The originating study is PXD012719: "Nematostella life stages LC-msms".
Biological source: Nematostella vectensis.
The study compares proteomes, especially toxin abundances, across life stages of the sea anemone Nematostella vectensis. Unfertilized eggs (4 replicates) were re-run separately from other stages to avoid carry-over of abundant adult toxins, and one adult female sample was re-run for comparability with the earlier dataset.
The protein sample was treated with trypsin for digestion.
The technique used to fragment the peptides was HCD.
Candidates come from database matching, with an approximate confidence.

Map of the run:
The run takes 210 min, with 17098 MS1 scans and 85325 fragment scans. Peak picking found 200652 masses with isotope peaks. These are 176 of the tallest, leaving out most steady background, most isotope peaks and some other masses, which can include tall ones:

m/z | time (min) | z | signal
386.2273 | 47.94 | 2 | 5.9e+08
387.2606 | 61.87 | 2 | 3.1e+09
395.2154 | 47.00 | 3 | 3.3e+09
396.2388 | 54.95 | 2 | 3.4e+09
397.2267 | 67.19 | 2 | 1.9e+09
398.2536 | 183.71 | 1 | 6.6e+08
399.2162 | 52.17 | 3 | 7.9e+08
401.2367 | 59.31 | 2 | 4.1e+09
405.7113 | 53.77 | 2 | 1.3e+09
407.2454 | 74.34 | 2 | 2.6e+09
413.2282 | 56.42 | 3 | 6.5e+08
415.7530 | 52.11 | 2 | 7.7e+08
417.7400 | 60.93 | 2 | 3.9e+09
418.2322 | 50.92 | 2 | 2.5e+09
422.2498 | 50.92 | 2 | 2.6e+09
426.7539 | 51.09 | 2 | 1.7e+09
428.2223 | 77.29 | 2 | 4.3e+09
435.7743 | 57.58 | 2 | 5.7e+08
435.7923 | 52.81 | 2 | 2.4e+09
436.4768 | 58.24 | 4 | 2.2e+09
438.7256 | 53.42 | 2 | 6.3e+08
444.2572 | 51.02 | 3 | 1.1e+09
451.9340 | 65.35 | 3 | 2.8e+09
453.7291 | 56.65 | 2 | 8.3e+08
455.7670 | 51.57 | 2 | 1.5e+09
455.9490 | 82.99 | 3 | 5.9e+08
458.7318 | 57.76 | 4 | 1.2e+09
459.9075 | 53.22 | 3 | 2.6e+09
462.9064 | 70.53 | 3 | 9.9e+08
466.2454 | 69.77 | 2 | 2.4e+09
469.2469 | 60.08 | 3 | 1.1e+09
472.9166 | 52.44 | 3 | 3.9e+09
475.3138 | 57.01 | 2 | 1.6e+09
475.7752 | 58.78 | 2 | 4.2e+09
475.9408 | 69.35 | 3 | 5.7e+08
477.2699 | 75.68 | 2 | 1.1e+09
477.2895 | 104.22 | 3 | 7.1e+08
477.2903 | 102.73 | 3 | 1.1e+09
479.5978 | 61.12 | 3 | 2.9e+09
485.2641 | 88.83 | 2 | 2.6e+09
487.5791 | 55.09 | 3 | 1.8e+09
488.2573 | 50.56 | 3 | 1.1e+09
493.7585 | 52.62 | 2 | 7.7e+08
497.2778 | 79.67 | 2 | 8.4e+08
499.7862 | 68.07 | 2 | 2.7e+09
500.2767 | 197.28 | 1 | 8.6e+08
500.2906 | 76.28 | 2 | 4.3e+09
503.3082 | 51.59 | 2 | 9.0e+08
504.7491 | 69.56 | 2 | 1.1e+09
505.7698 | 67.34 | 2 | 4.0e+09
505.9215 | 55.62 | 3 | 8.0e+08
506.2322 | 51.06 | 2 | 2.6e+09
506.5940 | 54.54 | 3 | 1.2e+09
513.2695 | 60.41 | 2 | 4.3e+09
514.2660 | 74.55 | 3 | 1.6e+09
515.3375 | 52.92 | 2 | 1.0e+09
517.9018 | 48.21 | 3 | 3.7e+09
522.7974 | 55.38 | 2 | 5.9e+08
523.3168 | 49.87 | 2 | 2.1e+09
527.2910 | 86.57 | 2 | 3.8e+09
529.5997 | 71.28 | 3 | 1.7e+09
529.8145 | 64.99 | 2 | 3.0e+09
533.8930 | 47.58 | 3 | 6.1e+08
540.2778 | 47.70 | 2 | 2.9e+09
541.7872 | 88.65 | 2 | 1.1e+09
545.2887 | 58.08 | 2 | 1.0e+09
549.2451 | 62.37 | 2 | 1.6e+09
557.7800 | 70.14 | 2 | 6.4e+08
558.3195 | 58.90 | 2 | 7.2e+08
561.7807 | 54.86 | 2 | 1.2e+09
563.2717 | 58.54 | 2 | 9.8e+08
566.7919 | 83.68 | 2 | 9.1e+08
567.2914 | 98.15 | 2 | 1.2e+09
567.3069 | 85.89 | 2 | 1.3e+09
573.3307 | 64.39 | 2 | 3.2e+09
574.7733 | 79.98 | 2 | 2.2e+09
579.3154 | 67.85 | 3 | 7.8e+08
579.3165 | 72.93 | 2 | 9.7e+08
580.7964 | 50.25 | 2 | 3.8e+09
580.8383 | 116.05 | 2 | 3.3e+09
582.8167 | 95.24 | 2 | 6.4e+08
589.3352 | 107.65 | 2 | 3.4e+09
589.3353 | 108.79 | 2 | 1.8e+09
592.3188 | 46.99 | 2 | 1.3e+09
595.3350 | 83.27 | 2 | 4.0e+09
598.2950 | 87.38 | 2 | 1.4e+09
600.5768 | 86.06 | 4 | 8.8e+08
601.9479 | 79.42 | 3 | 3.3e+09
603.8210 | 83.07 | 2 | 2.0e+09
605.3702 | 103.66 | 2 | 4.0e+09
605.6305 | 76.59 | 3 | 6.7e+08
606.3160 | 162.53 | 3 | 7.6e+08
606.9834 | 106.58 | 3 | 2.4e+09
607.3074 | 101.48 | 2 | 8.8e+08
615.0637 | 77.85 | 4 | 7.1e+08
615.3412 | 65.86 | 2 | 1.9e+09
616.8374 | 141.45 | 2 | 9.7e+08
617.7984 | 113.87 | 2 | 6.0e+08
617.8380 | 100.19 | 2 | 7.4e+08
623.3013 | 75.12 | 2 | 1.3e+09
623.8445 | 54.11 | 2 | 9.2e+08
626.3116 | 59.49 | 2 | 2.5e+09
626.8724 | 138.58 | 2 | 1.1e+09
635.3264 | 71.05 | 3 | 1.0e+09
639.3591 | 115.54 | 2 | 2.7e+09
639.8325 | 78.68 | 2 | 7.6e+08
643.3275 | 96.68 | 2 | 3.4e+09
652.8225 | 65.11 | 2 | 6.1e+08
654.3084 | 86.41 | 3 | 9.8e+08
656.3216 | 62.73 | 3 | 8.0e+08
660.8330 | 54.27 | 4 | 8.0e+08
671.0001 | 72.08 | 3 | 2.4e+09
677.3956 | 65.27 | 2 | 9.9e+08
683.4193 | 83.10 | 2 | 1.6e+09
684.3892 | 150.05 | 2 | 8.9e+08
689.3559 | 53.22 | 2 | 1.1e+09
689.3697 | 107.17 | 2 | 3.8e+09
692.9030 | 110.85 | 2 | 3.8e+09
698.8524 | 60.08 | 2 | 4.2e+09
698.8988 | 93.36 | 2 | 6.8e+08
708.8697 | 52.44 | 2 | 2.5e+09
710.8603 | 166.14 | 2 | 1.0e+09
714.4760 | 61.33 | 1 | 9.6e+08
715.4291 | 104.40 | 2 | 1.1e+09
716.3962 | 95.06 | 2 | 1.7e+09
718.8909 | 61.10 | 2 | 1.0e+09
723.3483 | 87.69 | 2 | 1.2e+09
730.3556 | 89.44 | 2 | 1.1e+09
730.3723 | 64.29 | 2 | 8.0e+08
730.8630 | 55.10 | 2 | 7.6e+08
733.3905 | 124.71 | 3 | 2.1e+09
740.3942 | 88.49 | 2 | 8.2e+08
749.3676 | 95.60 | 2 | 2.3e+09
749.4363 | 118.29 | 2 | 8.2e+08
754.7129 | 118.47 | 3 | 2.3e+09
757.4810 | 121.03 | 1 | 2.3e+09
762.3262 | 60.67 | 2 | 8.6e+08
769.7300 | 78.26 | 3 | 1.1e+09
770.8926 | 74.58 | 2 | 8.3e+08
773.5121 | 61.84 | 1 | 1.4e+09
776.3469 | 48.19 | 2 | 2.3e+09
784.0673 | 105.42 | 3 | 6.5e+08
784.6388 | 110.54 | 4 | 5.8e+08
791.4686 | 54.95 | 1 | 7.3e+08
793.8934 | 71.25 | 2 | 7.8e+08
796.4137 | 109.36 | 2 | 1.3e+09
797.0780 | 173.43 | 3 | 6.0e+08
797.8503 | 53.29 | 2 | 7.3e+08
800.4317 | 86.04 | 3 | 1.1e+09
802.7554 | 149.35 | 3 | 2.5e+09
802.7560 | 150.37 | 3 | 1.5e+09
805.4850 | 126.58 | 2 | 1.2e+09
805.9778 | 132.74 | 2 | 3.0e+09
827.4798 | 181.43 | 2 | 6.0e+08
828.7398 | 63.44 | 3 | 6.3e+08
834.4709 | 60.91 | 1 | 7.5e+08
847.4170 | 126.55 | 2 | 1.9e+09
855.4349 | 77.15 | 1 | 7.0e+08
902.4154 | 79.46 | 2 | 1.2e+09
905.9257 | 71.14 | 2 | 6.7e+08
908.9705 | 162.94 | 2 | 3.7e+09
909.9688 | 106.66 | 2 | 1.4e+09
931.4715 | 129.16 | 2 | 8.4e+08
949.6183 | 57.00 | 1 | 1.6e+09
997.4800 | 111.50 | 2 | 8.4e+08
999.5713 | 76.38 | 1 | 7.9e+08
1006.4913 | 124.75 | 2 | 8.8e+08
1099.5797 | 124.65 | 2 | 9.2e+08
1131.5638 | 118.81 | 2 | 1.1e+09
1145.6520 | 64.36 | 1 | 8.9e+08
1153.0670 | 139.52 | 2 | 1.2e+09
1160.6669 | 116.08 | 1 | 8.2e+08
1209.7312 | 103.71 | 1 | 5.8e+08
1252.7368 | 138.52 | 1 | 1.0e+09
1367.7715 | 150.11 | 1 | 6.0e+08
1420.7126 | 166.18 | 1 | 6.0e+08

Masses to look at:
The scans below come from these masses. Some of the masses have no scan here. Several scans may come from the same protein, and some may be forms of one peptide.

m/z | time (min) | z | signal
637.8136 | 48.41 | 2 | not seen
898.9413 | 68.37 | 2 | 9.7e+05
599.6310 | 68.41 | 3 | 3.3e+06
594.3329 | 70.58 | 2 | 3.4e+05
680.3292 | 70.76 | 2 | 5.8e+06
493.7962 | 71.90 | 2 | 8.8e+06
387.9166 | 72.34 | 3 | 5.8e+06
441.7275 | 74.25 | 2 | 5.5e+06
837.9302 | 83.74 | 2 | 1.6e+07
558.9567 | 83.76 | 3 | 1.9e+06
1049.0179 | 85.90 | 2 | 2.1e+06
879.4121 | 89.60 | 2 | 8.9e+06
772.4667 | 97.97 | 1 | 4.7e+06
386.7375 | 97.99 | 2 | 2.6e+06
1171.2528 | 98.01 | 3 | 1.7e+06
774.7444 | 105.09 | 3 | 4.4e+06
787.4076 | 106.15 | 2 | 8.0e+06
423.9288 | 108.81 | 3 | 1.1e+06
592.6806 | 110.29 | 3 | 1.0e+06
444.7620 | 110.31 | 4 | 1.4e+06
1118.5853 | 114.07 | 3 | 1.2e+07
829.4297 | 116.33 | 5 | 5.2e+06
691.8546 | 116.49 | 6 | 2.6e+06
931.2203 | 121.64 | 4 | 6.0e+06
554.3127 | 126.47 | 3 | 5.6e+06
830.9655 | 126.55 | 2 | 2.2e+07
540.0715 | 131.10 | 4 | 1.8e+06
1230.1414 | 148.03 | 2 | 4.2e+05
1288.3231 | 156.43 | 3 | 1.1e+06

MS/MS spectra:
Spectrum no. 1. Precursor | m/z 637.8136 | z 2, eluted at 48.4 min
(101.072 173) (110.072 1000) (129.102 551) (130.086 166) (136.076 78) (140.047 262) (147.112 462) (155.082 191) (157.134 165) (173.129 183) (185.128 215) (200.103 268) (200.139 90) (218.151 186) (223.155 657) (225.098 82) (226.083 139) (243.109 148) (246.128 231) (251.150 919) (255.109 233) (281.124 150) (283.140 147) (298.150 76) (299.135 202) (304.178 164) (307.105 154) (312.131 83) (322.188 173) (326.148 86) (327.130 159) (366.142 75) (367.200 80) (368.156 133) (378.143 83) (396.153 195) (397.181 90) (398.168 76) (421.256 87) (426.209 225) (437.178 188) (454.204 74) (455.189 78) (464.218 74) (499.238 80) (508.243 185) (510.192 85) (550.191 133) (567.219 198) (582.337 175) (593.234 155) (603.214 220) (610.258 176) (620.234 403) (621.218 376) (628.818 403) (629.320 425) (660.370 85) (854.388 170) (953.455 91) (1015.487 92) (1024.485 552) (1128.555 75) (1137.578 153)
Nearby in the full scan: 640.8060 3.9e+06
Shortlist:
1) HLAC[Carbamidomethyl]TEGLAFR | 0.35
Marked peaks:
110.07 H immonium
223.16 a2
251.15 b2
304.18 b3-H2O
322.19 b3
628.82 p-H2O(2+)
629.32 p-H2O(2+) iso1
953.46 b9
1024.49 y9
1137.58 y10

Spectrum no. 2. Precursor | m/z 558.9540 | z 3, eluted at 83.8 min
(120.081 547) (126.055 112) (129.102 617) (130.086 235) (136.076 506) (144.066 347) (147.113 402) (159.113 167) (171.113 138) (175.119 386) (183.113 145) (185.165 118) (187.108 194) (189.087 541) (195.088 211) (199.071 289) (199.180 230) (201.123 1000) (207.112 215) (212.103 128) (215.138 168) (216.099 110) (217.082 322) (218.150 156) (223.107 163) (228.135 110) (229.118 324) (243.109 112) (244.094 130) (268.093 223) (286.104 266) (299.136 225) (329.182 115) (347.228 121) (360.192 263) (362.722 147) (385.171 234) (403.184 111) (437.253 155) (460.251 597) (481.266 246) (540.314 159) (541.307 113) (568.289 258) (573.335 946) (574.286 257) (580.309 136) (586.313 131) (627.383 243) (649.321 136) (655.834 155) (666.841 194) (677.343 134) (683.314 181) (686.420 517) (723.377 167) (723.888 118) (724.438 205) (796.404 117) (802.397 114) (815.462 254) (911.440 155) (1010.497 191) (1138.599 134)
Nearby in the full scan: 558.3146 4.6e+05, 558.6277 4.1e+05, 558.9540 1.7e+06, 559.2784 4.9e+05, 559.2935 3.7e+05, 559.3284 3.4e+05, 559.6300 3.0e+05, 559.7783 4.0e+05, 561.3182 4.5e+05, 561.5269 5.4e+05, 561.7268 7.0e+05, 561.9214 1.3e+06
Shortlist:
1) DTSVLTNEEIINQAK | 0.99
Marked peaks:
129.10 y1-H2O
130.09 y1-NH3
147.11 y1
189.09 a2
199.07 b2-H2O
201.12 y2-NH3
217.08 b2
218.15 y2
286.10 b3-H2O
329.18 y3-NH3
385.17 b4-H2O
403.18 b4
460.25 y4
573.34 y5
686.42 y6
815.46 y7

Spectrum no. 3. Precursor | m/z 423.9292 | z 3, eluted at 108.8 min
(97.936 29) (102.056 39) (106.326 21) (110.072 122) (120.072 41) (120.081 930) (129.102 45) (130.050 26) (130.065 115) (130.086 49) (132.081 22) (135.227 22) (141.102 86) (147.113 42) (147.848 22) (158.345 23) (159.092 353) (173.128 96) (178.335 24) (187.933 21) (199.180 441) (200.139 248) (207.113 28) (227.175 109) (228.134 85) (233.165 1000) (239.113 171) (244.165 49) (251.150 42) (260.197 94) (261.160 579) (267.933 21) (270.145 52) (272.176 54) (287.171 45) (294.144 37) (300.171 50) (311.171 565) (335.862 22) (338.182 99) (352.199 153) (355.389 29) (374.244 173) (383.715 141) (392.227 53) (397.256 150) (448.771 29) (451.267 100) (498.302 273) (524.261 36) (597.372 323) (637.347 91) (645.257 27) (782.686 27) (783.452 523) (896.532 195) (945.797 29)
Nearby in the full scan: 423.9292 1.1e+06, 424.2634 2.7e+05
Shortlist:
1) IFLLWVTHIK | 0.99
Marked peaks:
110.07 H immonium
120.08 F immonium
129.10 y1-H2O
130.09 y1-NH3
147.11 y1
159.09 W immonium
199.18 int. LL-CO
227.18 int. LL
233.17 a2
239.11 int. TH
251.15 int. HI
260.20 y2
261.16 b2
272.18 int. LW-CO
300.17 int. LW
338.18 int. VTH
352.20 int. THI
374.24 b3
383.72 y6-NH3(2+)
392.23 y6(2+)
397.26 y3
448.77 y7(2+)
451.27 int. VTHI
498.30 y4
524.26 int. WVTH
597.37 y5
783.45 y6
896.53 y7

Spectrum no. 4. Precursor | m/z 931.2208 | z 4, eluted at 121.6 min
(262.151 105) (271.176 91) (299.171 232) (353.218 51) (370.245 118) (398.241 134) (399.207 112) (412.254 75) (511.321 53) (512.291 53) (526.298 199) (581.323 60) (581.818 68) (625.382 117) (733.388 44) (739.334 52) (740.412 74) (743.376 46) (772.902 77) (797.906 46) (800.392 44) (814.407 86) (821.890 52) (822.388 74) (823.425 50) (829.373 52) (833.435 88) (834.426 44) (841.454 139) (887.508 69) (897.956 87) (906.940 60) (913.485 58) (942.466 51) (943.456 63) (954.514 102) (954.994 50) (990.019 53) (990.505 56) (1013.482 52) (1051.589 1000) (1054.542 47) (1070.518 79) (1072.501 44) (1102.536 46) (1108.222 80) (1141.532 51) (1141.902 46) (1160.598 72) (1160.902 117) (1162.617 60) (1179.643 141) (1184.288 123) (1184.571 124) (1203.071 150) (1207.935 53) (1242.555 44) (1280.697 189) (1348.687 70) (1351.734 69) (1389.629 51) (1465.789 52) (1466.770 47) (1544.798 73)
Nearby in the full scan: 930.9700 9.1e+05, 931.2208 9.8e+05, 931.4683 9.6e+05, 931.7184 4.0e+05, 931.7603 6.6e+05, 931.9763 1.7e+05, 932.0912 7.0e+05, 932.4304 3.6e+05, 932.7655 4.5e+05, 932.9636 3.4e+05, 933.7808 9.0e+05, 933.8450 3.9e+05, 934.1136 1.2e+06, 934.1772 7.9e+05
Shortlist: no reliable match

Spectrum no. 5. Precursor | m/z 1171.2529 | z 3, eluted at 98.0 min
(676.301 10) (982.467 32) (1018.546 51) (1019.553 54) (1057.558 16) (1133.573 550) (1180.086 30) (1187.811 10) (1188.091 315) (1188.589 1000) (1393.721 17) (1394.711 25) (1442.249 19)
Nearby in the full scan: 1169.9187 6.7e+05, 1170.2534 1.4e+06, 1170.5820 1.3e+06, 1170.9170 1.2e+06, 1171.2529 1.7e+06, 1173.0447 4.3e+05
Shortlist:
1) TVKIWNLDEMAYVETLFGHQDAVTGIDSLSR via the M+3 peak | 0.45
2) GFEFTLMVVGESGLGKSTLIDSLFLTDLYDDK via the M+1 peak | 0.10
Marked peaks, assuming the first:
1018.55 y10
1019.55 y10 iso1
1133.57 y11
1180.09 b20-NH3(2+)
1188.59 b20(2+)

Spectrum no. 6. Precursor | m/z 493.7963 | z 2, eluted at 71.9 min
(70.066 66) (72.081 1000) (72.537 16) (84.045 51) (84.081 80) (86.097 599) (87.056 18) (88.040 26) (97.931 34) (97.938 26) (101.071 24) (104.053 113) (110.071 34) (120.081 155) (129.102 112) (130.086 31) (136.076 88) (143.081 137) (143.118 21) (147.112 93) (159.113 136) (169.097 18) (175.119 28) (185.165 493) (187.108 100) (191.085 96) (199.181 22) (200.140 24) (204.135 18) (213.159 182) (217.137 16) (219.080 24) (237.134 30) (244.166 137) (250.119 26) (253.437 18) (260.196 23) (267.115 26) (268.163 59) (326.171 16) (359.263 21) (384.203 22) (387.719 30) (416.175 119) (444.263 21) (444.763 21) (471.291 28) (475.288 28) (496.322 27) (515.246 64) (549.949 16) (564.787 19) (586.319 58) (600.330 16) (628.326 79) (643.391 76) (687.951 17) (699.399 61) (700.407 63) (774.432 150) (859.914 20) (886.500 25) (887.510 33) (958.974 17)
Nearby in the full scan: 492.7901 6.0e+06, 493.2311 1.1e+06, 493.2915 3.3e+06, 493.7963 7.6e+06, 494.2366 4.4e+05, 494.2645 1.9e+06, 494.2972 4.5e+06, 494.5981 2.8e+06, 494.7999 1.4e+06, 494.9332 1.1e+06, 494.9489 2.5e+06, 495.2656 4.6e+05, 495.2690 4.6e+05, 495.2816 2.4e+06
Shortlist:
1) VLMFHVLK | 0.99
Marked peaks:
72.08 V immonium
84.08 K-NH3 immonium
86.10 L/I immonium
104.05 M immonium
110.07 H immonium
120.08 F immonium
129.10 y1-H2O
130.09 y1-NH3
147.11 y1
185.17 a2
213.16 b2
237.13 int. HV
260.20 y2
359.26 y3
384.20 int. FHV
387.72 y6(2+)
416.18 int. MFH
444.26 y7(2+)
444.76 y7(2+) iso1
496.32 y4
515.25 int. MFHV
600.33 a5
628.33 b5
643.39 y5
774.43 y6
887.51 y7

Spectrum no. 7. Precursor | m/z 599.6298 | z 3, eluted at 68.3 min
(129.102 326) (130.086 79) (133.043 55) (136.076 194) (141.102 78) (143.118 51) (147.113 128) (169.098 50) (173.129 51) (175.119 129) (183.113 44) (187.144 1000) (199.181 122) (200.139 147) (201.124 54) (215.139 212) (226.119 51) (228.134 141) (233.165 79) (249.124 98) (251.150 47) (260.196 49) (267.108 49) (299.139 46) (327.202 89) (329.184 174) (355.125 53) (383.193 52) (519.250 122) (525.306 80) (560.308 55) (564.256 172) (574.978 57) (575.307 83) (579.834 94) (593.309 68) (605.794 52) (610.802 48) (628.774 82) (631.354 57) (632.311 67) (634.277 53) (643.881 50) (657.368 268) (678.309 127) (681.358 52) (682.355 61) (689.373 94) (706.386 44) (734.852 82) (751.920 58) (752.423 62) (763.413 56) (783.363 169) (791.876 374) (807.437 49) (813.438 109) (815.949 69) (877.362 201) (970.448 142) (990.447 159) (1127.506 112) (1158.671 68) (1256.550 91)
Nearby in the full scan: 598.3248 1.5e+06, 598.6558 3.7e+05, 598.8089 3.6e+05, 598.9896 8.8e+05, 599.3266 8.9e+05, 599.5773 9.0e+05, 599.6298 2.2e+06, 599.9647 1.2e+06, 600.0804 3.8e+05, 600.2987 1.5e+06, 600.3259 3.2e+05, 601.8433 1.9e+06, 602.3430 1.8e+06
Shortlist:
1) TLNLVEHLNEDQSER | 0.99
Marked peaks:
175.12 y1
187.14 a2
200.14 int. LN-CO
215.14 b2
228.13 int. LN
251.15 int. HL
267.11 int. EH
327.20 int. NLV
329.18 b3
519.25 y4
564.26 y9(2+)
628.77 y10(2+)
634.28 y5
678.31 y11(2+)
734.85 y12(2+)
783.36 y13-NH3(2+)
791.88 y13(2+)
807.44 b7
877.36 y7
990.45 y8
1127.51 y9
1256.55 y10

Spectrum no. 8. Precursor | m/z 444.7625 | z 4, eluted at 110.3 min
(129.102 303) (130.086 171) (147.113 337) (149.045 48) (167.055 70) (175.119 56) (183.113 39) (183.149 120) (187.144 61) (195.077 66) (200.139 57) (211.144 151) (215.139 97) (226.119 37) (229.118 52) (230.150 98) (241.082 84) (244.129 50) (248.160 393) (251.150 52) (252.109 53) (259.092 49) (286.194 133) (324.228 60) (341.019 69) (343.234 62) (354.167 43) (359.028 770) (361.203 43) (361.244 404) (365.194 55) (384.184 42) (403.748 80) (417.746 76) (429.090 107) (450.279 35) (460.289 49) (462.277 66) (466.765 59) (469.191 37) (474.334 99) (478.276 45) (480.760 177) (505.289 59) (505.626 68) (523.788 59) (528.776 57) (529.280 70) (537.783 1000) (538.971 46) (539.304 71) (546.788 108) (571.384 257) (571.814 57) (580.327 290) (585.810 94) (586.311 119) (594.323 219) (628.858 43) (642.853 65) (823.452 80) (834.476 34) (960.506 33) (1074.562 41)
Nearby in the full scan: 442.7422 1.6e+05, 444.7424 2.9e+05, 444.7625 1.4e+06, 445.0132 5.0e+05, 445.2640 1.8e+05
Shortlist:
1) EELDKILHNIPLLTK | 0.99
Marked peaks:
129.10 y1-H2O
130.09 y1-NH3
147.11 y1
183.15 int. IP-CO
187.14 int. LT-CO
211.14 int. IP
215.14 int. LT
229.12 int. LD
230.15 y2-H2O
241.08 b2-H2O
244.13 int. DK
248.16 y2
251.15 int. LH
252.11 int. HN
259.09 b2
286.19 y5(2+)
324.23 int. IPL
343.23 y3-H2O
354.17 b3-H2O
361.24 y3
365.19 int. LHN
469.19 b4-H2O
478.28 int. ILHN
480.76 b8-H2O(2+)
537.78 b9-H2O(2+)
546.79 b9(2+)
571.38 y5
594.32 b10-H2O(2+)
642.85 b11-H2O(2+)
823.45 b7-H2O
960.51 b8-H2O
1074.56 b9-H2O

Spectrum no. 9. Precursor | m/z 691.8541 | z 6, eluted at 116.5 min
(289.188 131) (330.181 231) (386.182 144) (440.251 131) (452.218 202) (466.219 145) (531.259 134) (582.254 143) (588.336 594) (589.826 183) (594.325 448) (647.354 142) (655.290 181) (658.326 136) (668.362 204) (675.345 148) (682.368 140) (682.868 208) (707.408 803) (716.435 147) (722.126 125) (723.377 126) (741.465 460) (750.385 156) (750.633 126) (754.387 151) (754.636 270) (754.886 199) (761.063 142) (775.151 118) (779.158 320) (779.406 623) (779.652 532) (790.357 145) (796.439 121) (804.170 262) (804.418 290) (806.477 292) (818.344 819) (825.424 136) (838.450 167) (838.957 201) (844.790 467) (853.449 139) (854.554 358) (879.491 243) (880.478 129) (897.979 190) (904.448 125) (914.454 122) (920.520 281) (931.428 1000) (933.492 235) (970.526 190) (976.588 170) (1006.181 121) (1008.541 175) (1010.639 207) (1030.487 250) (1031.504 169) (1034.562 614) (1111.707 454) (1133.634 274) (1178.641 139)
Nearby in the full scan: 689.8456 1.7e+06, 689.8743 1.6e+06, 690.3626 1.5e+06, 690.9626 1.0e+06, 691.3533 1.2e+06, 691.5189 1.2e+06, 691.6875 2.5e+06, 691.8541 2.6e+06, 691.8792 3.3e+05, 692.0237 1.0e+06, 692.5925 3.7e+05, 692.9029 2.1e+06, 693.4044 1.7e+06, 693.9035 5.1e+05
Shortlist:
1) FTHPGDYLVVEDTHPGIYVHAGFGLLEGLEYKPVGTSK via the M+3 peak | 0.90
Marked peaks:
386.18 b3
440.25 y8(2+)
466.22 b8(2+)
588.34 y6
589.83 y11(2+)
655.29 b6
668.36 y19(3+)
716.44 y7
790.36 a7
818.34 b7
844.79 y24(3+)
879.49 y8
897.98 y17(2+)
931.43 b8
933.49 y18(2+)
1008.54 y9
1030.49 b9
1178.64 y11

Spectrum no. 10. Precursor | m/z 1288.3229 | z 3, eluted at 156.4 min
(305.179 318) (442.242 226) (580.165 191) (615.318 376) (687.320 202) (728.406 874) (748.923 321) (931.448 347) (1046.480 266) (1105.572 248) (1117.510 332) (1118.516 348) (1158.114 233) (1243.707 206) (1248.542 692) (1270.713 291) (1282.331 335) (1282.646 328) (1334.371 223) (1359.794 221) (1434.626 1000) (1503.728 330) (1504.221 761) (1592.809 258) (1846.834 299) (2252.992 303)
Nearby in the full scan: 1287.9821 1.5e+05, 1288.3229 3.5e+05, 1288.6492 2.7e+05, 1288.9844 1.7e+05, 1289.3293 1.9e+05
Shortlist:
1) LMLQEIKPSTIIEIGTFTGGNALWMADLMMNHGTK via the M+1 peak | 0.90
Marked peaks:
305.18 y3
442.24 y4
615.32 b5
687.32 y6
728.41 b6
748.92 b13(2+)
931.45 y8
1046.48 y9
1117.51 y10
1118.52 y21-NH3(2+)
1158.11 b22(2+)
1248.54 y11
1282.33 p-NH3(3+)
1434.63 y12
1503.73 y28(2+)
1504.22 y28(2+) iso1
1846.83 y17
2252.99 y21

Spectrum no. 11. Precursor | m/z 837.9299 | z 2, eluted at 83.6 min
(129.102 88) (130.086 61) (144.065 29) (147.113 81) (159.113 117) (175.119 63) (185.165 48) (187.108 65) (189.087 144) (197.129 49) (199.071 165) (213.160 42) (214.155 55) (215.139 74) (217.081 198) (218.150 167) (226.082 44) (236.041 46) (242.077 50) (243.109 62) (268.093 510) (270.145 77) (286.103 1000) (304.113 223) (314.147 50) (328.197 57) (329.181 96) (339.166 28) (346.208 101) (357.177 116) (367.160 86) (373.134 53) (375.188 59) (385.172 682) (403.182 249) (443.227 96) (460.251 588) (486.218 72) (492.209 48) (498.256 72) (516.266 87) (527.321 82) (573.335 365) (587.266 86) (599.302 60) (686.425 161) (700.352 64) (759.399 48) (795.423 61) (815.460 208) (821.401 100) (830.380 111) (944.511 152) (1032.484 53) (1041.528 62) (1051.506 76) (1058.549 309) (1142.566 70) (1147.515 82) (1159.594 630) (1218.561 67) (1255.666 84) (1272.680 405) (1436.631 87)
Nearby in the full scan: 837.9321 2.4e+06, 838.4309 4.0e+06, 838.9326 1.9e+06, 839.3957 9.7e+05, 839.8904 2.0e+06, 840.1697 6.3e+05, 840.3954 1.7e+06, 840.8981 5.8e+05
Same neutral mass as scan 2, at another charge and at about the same time. Recurring here: that scan's b2, b4, y1, y2, y4, y5, y6 and y7.
Shortlist:
1) DTSVLTNEEIINQAK | 0.99
Marked peaks:
129.10 y1-H2O
130.09 y1-NH3
147.11 y1
159.11 int. SV-CO
185.17 int. VL-CO
187.11 int. SV
189.09 a2
197.13 int. LT-H2O
199.07 b2-H2O
213.16 int. VL
215.14 int. LT
217.08 b2
218.15 y2
243.11 int. NQ
286.10 b3-H2O
304.11 b3
314.15 int. NQA
328.20 y3-H2O
329.18 y3-NH3
346.21 y3
373.13 int. NEE
375.19 a4
385.17 b4-H2O
403.18 b4
443.23 y4-NH3
460.25 y4
486.22 int. NEEI
498.26 b5-H2O
516.27 b5
573.34 y5
599.30 b6-H2O
686.43 y6
815.46 y7
944.51 y8
1041.53 y9-NH3
1058.55 y9
1142.57 y10-NH3
1159.59 y10
1272.68 y11

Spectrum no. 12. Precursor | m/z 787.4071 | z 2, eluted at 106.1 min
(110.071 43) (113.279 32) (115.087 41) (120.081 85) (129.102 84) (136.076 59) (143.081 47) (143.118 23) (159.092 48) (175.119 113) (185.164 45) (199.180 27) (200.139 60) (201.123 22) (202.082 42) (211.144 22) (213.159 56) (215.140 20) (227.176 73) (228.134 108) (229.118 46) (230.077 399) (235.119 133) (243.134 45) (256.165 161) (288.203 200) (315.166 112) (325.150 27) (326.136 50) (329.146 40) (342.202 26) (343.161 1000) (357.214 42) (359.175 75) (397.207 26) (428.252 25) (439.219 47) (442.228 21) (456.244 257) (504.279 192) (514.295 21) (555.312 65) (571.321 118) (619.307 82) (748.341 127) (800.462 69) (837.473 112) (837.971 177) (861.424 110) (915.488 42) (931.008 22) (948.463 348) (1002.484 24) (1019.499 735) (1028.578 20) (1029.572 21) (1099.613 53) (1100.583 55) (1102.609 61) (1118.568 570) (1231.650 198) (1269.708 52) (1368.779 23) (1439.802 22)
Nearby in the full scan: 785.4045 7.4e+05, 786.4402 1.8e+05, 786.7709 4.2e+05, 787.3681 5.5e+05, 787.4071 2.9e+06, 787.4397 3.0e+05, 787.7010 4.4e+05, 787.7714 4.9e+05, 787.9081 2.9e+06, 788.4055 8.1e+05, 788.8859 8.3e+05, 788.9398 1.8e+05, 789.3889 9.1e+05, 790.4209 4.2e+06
Shortlist:
1) NDLLVASLEDSEIR | 0.99
Marked peaks:
175.12 y1
185.16 int. LV-CO
199.18 int. LL-CO
201.12 int. SL
202.08 a2
213.16 int. LV
215.14 int. LE-CO
227.18 int. LL
229.12 int. DL
230.08 b2
243.13 int. LE
288.20 y2
315.17 a3
325.15 b3-H2O
326.14 b3-NH3
342.20 int. DLL
343.16 b3
428.25 a4
439.22 b4-NH3
456.24 b4
504.28 y4
555.31 b5
619.31 y5
748.34 y6
861.42 y7
948.46 y8
1019.50 y9
1118.57 y10
1231.65 y11

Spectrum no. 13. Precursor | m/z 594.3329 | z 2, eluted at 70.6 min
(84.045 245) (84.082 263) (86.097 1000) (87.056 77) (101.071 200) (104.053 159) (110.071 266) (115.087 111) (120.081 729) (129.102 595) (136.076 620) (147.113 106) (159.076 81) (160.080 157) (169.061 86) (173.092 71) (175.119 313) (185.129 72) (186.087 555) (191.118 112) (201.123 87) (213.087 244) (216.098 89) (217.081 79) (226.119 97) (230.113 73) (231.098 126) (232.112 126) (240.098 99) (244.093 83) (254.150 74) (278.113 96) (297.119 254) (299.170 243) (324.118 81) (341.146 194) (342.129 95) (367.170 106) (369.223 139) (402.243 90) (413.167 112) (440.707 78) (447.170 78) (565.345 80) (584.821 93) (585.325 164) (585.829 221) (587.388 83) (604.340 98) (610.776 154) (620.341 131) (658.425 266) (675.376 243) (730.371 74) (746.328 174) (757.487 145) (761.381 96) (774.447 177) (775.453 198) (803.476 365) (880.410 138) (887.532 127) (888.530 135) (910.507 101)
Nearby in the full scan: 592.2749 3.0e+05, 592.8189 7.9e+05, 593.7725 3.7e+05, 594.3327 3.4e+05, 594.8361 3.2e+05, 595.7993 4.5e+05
Shortlist:
1) QGAGAPATVIFR | 0.90
Marked peaks:
84.05 Q-NH3 immonium
86.10 L/I immonium
101.07 a1
120.08 F immonium
169.06 b2-NH3
175.12 y1
186.09 b2
226.12 int. GAP
240.10 b3-NH3
297.12 b4-NH3
367.17 b5-H2O
402.24 y7(2+)
585.33 p-H2O(2+)
585.83 p-H2O(2+) iso1
803.48 y7

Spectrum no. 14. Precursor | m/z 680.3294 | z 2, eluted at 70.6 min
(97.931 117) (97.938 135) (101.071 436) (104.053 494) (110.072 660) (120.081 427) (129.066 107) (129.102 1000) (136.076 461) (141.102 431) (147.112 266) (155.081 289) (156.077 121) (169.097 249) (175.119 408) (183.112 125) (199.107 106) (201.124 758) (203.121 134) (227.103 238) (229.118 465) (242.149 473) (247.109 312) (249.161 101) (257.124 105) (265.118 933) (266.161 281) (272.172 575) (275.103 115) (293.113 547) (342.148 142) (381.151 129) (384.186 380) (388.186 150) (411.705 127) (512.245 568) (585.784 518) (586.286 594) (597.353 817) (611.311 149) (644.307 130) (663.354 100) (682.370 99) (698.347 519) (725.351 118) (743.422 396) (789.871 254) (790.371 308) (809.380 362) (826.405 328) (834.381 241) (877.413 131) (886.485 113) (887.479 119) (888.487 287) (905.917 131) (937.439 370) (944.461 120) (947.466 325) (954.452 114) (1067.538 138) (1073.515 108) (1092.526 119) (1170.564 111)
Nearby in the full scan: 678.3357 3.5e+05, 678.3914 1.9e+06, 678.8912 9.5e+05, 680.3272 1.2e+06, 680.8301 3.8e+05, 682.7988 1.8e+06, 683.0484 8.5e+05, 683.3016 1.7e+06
Shortlist:
1) EYLQQSVGAHDL | 0.99
Marked peaks:
101.07 Q immonium
110.07 H immonium
136.08 Y immonium
229.12 y2-H2O
265.12 a2
275.10 b2-H2O
293.11 b2
381.15 int. GAHD
384.19 y3
388.19 b3-H2O
512.25 y5
611.31 y6
644.31 b5-H2O
698.35 y7
809.38 y8-NH3
826.41 y8
937.44 y9-NH3
954.45 y9
1067.54 y10

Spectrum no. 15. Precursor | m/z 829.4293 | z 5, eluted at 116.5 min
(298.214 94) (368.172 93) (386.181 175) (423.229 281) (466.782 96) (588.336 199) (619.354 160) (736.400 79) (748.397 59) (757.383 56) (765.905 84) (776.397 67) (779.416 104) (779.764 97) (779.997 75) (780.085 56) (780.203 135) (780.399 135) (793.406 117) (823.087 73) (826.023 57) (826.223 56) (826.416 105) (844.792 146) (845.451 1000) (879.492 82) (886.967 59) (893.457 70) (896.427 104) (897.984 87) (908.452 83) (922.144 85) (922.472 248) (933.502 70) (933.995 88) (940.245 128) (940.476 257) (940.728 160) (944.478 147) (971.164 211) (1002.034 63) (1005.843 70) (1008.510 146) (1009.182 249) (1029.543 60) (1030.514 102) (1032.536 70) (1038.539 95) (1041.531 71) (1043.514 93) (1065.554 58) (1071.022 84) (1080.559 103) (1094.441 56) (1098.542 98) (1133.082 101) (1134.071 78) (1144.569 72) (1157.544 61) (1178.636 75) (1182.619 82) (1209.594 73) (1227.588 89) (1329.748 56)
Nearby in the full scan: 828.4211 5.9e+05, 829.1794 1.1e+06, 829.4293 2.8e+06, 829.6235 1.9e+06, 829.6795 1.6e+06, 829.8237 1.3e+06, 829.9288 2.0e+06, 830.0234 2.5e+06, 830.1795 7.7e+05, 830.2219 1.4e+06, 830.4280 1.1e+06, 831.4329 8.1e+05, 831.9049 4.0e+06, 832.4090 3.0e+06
Shortlist:
1) FTHPGDYLVVEDTHPGIYVHAGFGLLEGLEYKPVGTSK | 0.90
Marked peaks:
368.17 b3-H2O
386.18 b3
588.34 y6
826.02 p-NH3(5+)
826.22 p-NH3(5+) iso1
844.79 y24(3+)
879.49 y8
897.98 y17(2+)
908.45 b25(3+)
933.50 y18(2+)
1002.03 y19(2+)
1030.51 b9
1038.54 y29(3+)
1071.02 b19(2+)
1133.08 y21(2+)
1178.64 y11

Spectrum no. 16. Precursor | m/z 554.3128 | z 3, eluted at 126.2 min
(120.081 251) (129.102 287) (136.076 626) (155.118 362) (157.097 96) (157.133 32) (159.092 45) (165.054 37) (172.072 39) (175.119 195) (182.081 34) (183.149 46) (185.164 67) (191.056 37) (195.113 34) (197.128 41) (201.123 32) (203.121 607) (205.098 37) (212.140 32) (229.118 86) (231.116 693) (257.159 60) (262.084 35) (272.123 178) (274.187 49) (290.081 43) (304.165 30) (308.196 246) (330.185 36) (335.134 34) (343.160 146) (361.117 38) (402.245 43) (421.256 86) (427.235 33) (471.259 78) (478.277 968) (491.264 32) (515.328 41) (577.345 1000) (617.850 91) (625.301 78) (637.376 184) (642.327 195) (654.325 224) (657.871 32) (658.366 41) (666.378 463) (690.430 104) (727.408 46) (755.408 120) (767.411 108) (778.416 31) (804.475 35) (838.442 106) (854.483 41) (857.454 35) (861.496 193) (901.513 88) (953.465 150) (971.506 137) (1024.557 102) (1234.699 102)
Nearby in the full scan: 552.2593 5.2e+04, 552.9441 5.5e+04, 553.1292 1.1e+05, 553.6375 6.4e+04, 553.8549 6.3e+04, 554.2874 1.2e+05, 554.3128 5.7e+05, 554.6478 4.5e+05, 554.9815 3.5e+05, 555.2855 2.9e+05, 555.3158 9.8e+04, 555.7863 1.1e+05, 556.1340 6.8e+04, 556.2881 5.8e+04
Shortlist:
1) VMVPPLYGNIVGFVR | 0.99
Marked peaks:
120.08 F immonium
129.10 int. VG-CO
136.08 Y immonium
157.10 int. VG
172.07 int. GN
175.12 y1
195.11 int. PP
197.13 int. VP
203.12 a2
205.10 int. GF
231.12 b2
257.16 y2-NH3
274.19 y2
304.17 int. VGF
308.20 int. PPL
330.19 b3
335.13 int. YGN
421.26 y3
427.24 b4
471.26 int. PPLY
478.28 y4
577.35 y5
617.85 y11(2+)
637.38 b6
642.33 int. PPLYGN
657.87 y12-NH3(2+)
666.38 y12(2+)
690.43 y6
804.48 y7
857.45 b8
861.50 y8
971.51 b9
1024.56 y9
1234.70 y11

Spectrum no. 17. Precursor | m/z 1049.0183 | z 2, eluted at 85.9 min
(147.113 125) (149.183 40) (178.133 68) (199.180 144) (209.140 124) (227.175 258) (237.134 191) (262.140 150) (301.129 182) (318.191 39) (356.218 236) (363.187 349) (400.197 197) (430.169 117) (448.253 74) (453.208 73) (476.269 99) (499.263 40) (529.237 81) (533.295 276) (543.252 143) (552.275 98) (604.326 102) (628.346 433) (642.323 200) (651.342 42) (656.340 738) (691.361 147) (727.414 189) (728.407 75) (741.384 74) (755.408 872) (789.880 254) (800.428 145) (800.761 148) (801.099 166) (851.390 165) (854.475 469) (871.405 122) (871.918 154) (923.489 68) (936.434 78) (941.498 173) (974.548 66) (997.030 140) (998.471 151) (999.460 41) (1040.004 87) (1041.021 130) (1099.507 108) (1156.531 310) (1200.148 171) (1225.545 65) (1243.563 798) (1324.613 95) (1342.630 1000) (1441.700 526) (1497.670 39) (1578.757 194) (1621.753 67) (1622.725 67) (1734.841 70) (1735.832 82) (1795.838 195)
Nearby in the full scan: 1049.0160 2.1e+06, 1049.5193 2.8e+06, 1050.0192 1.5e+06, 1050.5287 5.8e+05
Shortlist:
1) ILEYHVVSGTFC[Carbamidomethyl]SAGLTDK | 0.99
Marked peaks:
147.11 y1
199.18 a2
209.14 int. HV-CO
227.18 b2
237.13 int. HV
262.14 y2
301.13 int. YH
356.22 b3
363.19 y3
400.20 int. YHV
430.17 int. EYH
476.27 y4
499.26 int. YHVV
529.24 int. EYHV
533.30 y5
543.25 int. LEYH
604.33 y6
628.35 a5
656.34 b5
691.36 y7
727.41 a6
755.41 b6
789.88 y15(2+)
851.39 y8
854.48 b7
871.41 y16(2+)
923.49 b8-H2O
941.50 b8
998.47 y9
1040.00 p-H2O(2+)
1099.51 y10
1156.53 y11
1225.55 y12-H2O
1243.56 y12
1324.61 y13-H2O
1342.63 y13
1441.70 y14
1578.76 y15
1621.75 b15
1734.84 b16
1735.83 b16 iso1

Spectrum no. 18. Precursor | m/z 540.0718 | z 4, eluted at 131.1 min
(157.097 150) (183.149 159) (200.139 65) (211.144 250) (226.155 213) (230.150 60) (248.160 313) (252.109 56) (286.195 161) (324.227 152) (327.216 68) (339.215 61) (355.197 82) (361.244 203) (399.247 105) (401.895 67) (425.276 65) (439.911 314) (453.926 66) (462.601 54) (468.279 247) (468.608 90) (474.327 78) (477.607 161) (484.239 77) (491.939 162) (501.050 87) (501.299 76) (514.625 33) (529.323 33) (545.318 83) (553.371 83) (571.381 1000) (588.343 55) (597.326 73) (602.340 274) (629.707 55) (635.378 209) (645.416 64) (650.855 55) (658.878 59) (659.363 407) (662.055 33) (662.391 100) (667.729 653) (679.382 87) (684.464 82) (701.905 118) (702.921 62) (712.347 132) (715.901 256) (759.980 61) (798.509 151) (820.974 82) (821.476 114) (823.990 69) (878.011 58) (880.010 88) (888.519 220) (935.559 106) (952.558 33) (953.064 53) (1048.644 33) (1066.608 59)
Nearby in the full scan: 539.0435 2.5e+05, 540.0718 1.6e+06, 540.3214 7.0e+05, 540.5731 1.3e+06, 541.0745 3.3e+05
Against scan 8, the neutral mass is about 381.24 Da heavier. The peaks in common include that scan's y2, y3, y5 and y5(2+).
Shortlist:
1) [Carbamyl]-IPKEELDKILHNIPLLTK | 0.60
2) IPK[Carbamyl]EELDKILHNIPLLTK | 0.25
Marked peaks, assuming the first:
157.10 b1
183.15 int. IP-CO
211.14 int. IP
226.16 a2
230.15 y2-H2O
248.16 y2
252.11 int. HN
286.20 y5(2+)
324.23 int. IPL
355.20 int. PKE
361.24 y3
425.28 int. PLLT
453.93 b11(3+)
468.28 y8(2+)
474.33 y4
484.24 int. PKEE
491.94 b12(3+)
501.05 y17(4+)
501.30 y17(4+) iso1
553.37 y5-H2O
571.38 y5
597.33 int. PKEEL
635.38 y16(3+)
645.42 y11(2+)
667.73 y17(3+)
684.46 y6
702.92 y12(2+)
712.35 int. PKEELD
798.51 y7
823.99 y14(2+)
880.01 y15-NH3(2+)
888.52 y15(2+)
935.56 y8
952.56 y16(2+)
953.06 y16(2+) iso1
1048.64 y9

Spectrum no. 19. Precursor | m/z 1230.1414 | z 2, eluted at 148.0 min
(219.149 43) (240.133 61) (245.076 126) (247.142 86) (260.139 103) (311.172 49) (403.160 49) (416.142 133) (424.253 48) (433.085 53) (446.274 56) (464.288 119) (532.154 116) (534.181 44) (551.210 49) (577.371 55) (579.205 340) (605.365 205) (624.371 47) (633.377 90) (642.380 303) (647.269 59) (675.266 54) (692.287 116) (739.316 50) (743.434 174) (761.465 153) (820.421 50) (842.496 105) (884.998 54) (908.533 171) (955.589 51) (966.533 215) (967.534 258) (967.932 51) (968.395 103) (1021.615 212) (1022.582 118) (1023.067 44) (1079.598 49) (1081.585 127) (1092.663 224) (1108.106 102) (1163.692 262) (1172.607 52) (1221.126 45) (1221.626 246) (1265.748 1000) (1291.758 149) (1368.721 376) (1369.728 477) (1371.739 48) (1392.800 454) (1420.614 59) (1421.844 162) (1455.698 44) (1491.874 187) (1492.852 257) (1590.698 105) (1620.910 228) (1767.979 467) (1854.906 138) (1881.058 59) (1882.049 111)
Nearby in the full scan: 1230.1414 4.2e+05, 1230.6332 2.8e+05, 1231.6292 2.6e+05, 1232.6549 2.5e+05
Shortlist:
1) DEGNYIFEVTQAALFRPFTIK | 0.90
Marked peaks:
245.08 b2
416.14 b4
551.21 a5
579.21 b5
605.37 y5
675.27 b6-NH3
692.29 b6
761.47 y6
908.53 y7
968.40 b8
1021.62 y8
1022.58 y17(2+)
1079.60 y18(2+)
1092.66 y9
1108.11 y19(2+)
1163.69 y10
1172.61 y20(2+)
1221.13 p-H2O(2+)
1221.63 p-NH3(2+)
1291.76 y11
1392.80 y12
1491.87 y13
1620.91 y14
1767.98 y15
1854.91 b16
1881.06 y16
1882.05 y16 iso1

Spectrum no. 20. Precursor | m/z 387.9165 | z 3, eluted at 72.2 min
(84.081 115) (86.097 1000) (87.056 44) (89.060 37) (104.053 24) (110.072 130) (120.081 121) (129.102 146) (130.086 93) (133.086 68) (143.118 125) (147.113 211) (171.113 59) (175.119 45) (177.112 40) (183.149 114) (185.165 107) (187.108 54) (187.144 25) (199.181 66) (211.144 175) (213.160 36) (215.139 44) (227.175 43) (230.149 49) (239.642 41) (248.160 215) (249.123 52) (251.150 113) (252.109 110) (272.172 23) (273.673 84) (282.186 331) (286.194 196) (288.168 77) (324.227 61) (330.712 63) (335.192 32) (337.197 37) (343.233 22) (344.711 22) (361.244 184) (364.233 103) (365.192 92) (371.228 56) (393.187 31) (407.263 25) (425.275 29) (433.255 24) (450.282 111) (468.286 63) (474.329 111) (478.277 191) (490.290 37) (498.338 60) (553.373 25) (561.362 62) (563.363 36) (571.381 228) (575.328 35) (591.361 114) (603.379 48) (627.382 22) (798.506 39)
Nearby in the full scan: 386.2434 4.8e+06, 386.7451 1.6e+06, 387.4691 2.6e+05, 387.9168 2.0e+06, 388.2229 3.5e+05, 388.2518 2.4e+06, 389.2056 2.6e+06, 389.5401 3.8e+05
Compared with scan 8, the neutral mass is about 614.29 Da lighter. Recurring here: that scan's y1, y2, y3, y5 and y5(2+). Moved by the same mass, divided by the ion's charge: that scan's b9(2+) to 239.64 (b4(2+) here).
Shortlist:
1) ILHNIPLLTK | 0.99
Marked peaks:
84.08 K-NH3 immonium
86.10 L/I immonium
87.06 N immonium
110.07 H immonium
129.10 y1-H2O
130.09 y1-NH3
147.11 y1
183.15 int. IP-CO
187.14 int. LT-CO
199.18 a2
211.14 int. IP
215.14 int. LT
227.18 b2
230.15 y2-H2O
239.64 b4(2+)
248.16 y2
251.15 int. LH
252.11 int. HN
286.19 y5(2+)
324.23 int. IPL
343.23 y3-H2O
344.71 b6(2+)
361.24 y3
364.23 b3
365.19 int. LHN
425.28 int. PLLT
450.28 a4
468.29 y8(2+)
474.33 y4
478.28 b4
553.37 y5-H2O
563.36 a5
571.38 y5
591.36 b5
798.51 y7

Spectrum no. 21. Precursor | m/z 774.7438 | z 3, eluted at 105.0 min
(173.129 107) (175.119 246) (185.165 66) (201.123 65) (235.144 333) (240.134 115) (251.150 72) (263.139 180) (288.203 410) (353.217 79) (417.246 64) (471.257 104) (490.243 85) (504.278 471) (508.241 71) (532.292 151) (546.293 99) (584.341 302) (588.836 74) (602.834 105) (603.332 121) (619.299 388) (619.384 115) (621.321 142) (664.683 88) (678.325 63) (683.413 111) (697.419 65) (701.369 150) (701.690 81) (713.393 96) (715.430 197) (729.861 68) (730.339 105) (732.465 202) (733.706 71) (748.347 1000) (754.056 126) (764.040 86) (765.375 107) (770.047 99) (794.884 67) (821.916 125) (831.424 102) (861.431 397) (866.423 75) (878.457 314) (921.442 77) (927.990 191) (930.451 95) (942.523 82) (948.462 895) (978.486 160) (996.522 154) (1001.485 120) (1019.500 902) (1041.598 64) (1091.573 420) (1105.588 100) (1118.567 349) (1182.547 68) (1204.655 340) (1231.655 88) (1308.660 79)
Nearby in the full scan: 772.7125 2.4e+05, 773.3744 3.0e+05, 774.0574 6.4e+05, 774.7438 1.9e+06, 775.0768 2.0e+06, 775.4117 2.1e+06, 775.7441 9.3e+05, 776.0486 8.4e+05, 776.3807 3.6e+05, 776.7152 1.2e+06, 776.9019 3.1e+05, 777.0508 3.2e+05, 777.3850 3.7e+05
Against scan 12, the neutral mass is about 748.41 Da heavier. Recurring here: scan 12's y4, y5, y6, y7, y8, y9, y10 and y11. Shifted by that mass: scan 12's b2 to 978.49 (b9 here), b3 to 1091.57 (b10 here), b4 to 1204.66 (b11 here).
Shortlist:
1) VYSSAIKNDLLVASLEDSEIR | 0.99
Marked peaks:
173.13 int. SL-CO
175.12 y1
201.12 int. SL
235.14 a2
263.14 b2
288.20 y2
417.25 y3
471.26 int. IKND
504.28 y4
508.24 b5
546.29 b10(2+)
602.83 b11(2+)
603.33 b11(2+) iso1
619.30 y5
621.32 b6
730.34 y6-H2O
748.35 y6
861.43 y7
930.45 y8-H2O
948.46 y8
978.49 b9
1001.49 y9-H2O
1019.50 y9
1091.57 b10
1118.57 y10
1204.66 b11
1231.66 y11

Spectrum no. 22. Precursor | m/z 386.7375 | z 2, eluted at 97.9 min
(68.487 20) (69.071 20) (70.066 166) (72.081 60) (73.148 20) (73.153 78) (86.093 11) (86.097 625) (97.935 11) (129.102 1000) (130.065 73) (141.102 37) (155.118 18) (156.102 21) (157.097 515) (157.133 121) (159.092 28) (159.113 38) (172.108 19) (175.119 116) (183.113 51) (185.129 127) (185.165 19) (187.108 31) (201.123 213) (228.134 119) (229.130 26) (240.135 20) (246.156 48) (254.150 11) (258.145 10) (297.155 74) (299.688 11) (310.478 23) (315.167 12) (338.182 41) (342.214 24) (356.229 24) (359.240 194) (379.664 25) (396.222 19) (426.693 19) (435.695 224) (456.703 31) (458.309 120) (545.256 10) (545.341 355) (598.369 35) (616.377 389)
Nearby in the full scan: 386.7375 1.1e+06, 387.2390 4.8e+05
Shortlist:
1) GVTGVIAR | 0.99
Marked peaks:
72.08 V immonium
86.10 L/I immonium
129.10 a2
157.10 b2
157.13 int. IA-CO
175.12 y1
183.11 int. VT-H2O
185.13 int. IA
201.12 int. VT
229.13 y2-NH3
240.14 b3-H2O
246.16 y2
258.15 b3
297.16 b4-H2O
299.69 y6-H2O(2+)
315.17 b4
342.21 y3-NH3
359.24 y3
396.22 b5-H2O
458.31 y4
598.37 y6-H2O
616.38 y6

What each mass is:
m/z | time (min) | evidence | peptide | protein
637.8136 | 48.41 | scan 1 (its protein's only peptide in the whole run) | HLAC[Carbamidomethyl]TEGLAFR (only a guess) | Mitochondrial inner membrane protease ATP23 (A7T801), if the peptide is right (rests on one peptide)
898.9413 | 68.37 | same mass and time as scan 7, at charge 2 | TLNLVEHLNEDQSER | Dynamin N-terminal domain-containing protein (A7SJH7)
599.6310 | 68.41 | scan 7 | TLNLVEHLNEDQSER | Dynamin N-terminal domain-containing protein (A7SJH7)
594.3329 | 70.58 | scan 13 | QGAGAPATVIFR | Uncharacterized protein (A7RYG2)
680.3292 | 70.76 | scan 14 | EYLQQSVGAHDL | Dynamin N-terminal domain-containing protein (A7SJH7)
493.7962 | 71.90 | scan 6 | VLMFHVLK | FAS1 domain-containing protein (A7SGF8)
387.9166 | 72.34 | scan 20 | ILHNIPLLTK | FAS1 domain-containing protein (A7SGF8)
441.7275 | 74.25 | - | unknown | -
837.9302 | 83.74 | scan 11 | DTSVLTNEEIINQAK | G-protein coupled receptors family 1 profile domain-containing protein (A7RXX4)
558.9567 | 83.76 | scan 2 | DTSVLTNEEIINQAK | G-protein coupled receptors family 1 profile domain-containing protein (A7RXX4)
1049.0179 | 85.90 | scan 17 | ILEYHVVSGTFC[Carbamidomethyl]SAGLTDK | FAS1 domain-containing protein (A7SGF8)
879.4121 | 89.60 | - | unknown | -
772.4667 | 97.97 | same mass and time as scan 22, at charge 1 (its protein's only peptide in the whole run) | GVTGVIAR | Uncharacterized protein (A7RJ50) (rests on one peptide)
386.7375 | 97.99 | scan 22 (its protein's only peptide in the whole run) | GVTGVIAR | Uncharacterized protein (A7RJ50) (rests on one peptide)
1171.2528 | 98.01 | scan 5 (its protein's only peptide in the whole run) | TVKIWNLDEMAYVETLFGHQDAVTGIDSLSR via the M+3 peak (only a guess) | Mitochondrial inner membrane protease ATP23 (A7T801), if the peptide is right (rests on one peptide)
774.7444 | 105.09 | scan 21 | VYSSAIKNDLLVASLEDSEIR | FAS1 domain-containing protein (A7SGF8)
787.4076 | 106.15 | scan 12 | NDLLVASLEDSEIR | FAS1 domain-containing protein (A7SGF8)
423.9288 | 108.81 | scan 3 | IFLLWVTHIK | Uncharacterized protein (A7RYG2)
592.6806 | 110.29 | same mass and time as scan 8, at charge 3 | EELDKILHNIPLLTK | FAS1 domain-containing protein (A7SGF8)
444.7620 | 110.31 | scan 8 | EELDKILHNIPLLTK | FAS1 domain-containing protein (A7SGF8)
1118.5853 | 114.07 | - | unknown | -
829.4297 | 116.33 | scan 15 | FTHPGDYLVVEDTHPGIYVHAGFGLLEGLEYKPVGTSK | G-protein coupled receptors family 1 profile domain-containing protein (A7RXX4)
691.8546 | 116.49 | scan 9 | FTHPGDYLVVEDTHPGIYVHAGFGLLEGLEYKPVGTSK via the M+3 peak | G-protein coupled receptors family 1 profile domain-containing protein (A7RXX4)
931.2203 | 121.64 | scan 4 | unknown | -
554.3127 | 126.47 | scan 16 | VMVPPLYGNIVGFVR | FAS1 domain-containing protein (A7SGF8)
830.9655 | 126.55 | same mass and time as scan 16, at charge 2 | VMVPPLYGNIVGFVR | FAS1 domain-containing protein (A7SGF8)
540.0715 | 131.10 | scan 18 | [Carbamyl]-IPKEELDKILHNIPLLTK (site uncertain) | FAS1 domain-containing protein (A7SGF8)
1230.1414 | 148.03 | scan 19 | DEGNYIFEVTQAALFRPFTIK | Uncharacterized protein (A7RYG2)
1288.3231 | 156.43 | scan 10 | LMLQEIKPSTIIEIGTFTGGNALWMADLMMNHGTK via the M+1 peak | G-protein coupled receptors family 1 profile domain-containing protein (A7RXX4)

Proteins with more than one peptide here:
- Scans 2, 9, 10, 11 and 15: 3 peptides of G-protein coupled receptors family 1 profile domain-containing protein (NEMVEDRAFT_v1g241447, A7RXX4). These scans cover residues 121-135, 159-193 and 262-299 of its 674 residues.
- Scans 3, 13 and 19: 3 peptides of Uncharacterized protein (NEMVEDRAFT_v1g241555, A7RYG2). These scans cover residues 194-203, 264-284 and 644-655 of its 788 residues.
- Scans 6, 8, 12, 16, 17, 18, 20 and 21: 8 peptides of FAS1 domain-containing protein (NEMVEDRAFT_v1g957, A7SGF8). These scans cover residues 80-87, 90-110, 143-157 and 198-234 of its 286 residues.
- Scans 7 and 14: 2 peptides of Dynamin N-terminal domain-containing protein (NEMVEDRAFT_v1g171246, A7SJH7). These scans cover residues 193-207 and 437-448 of its 448 residues.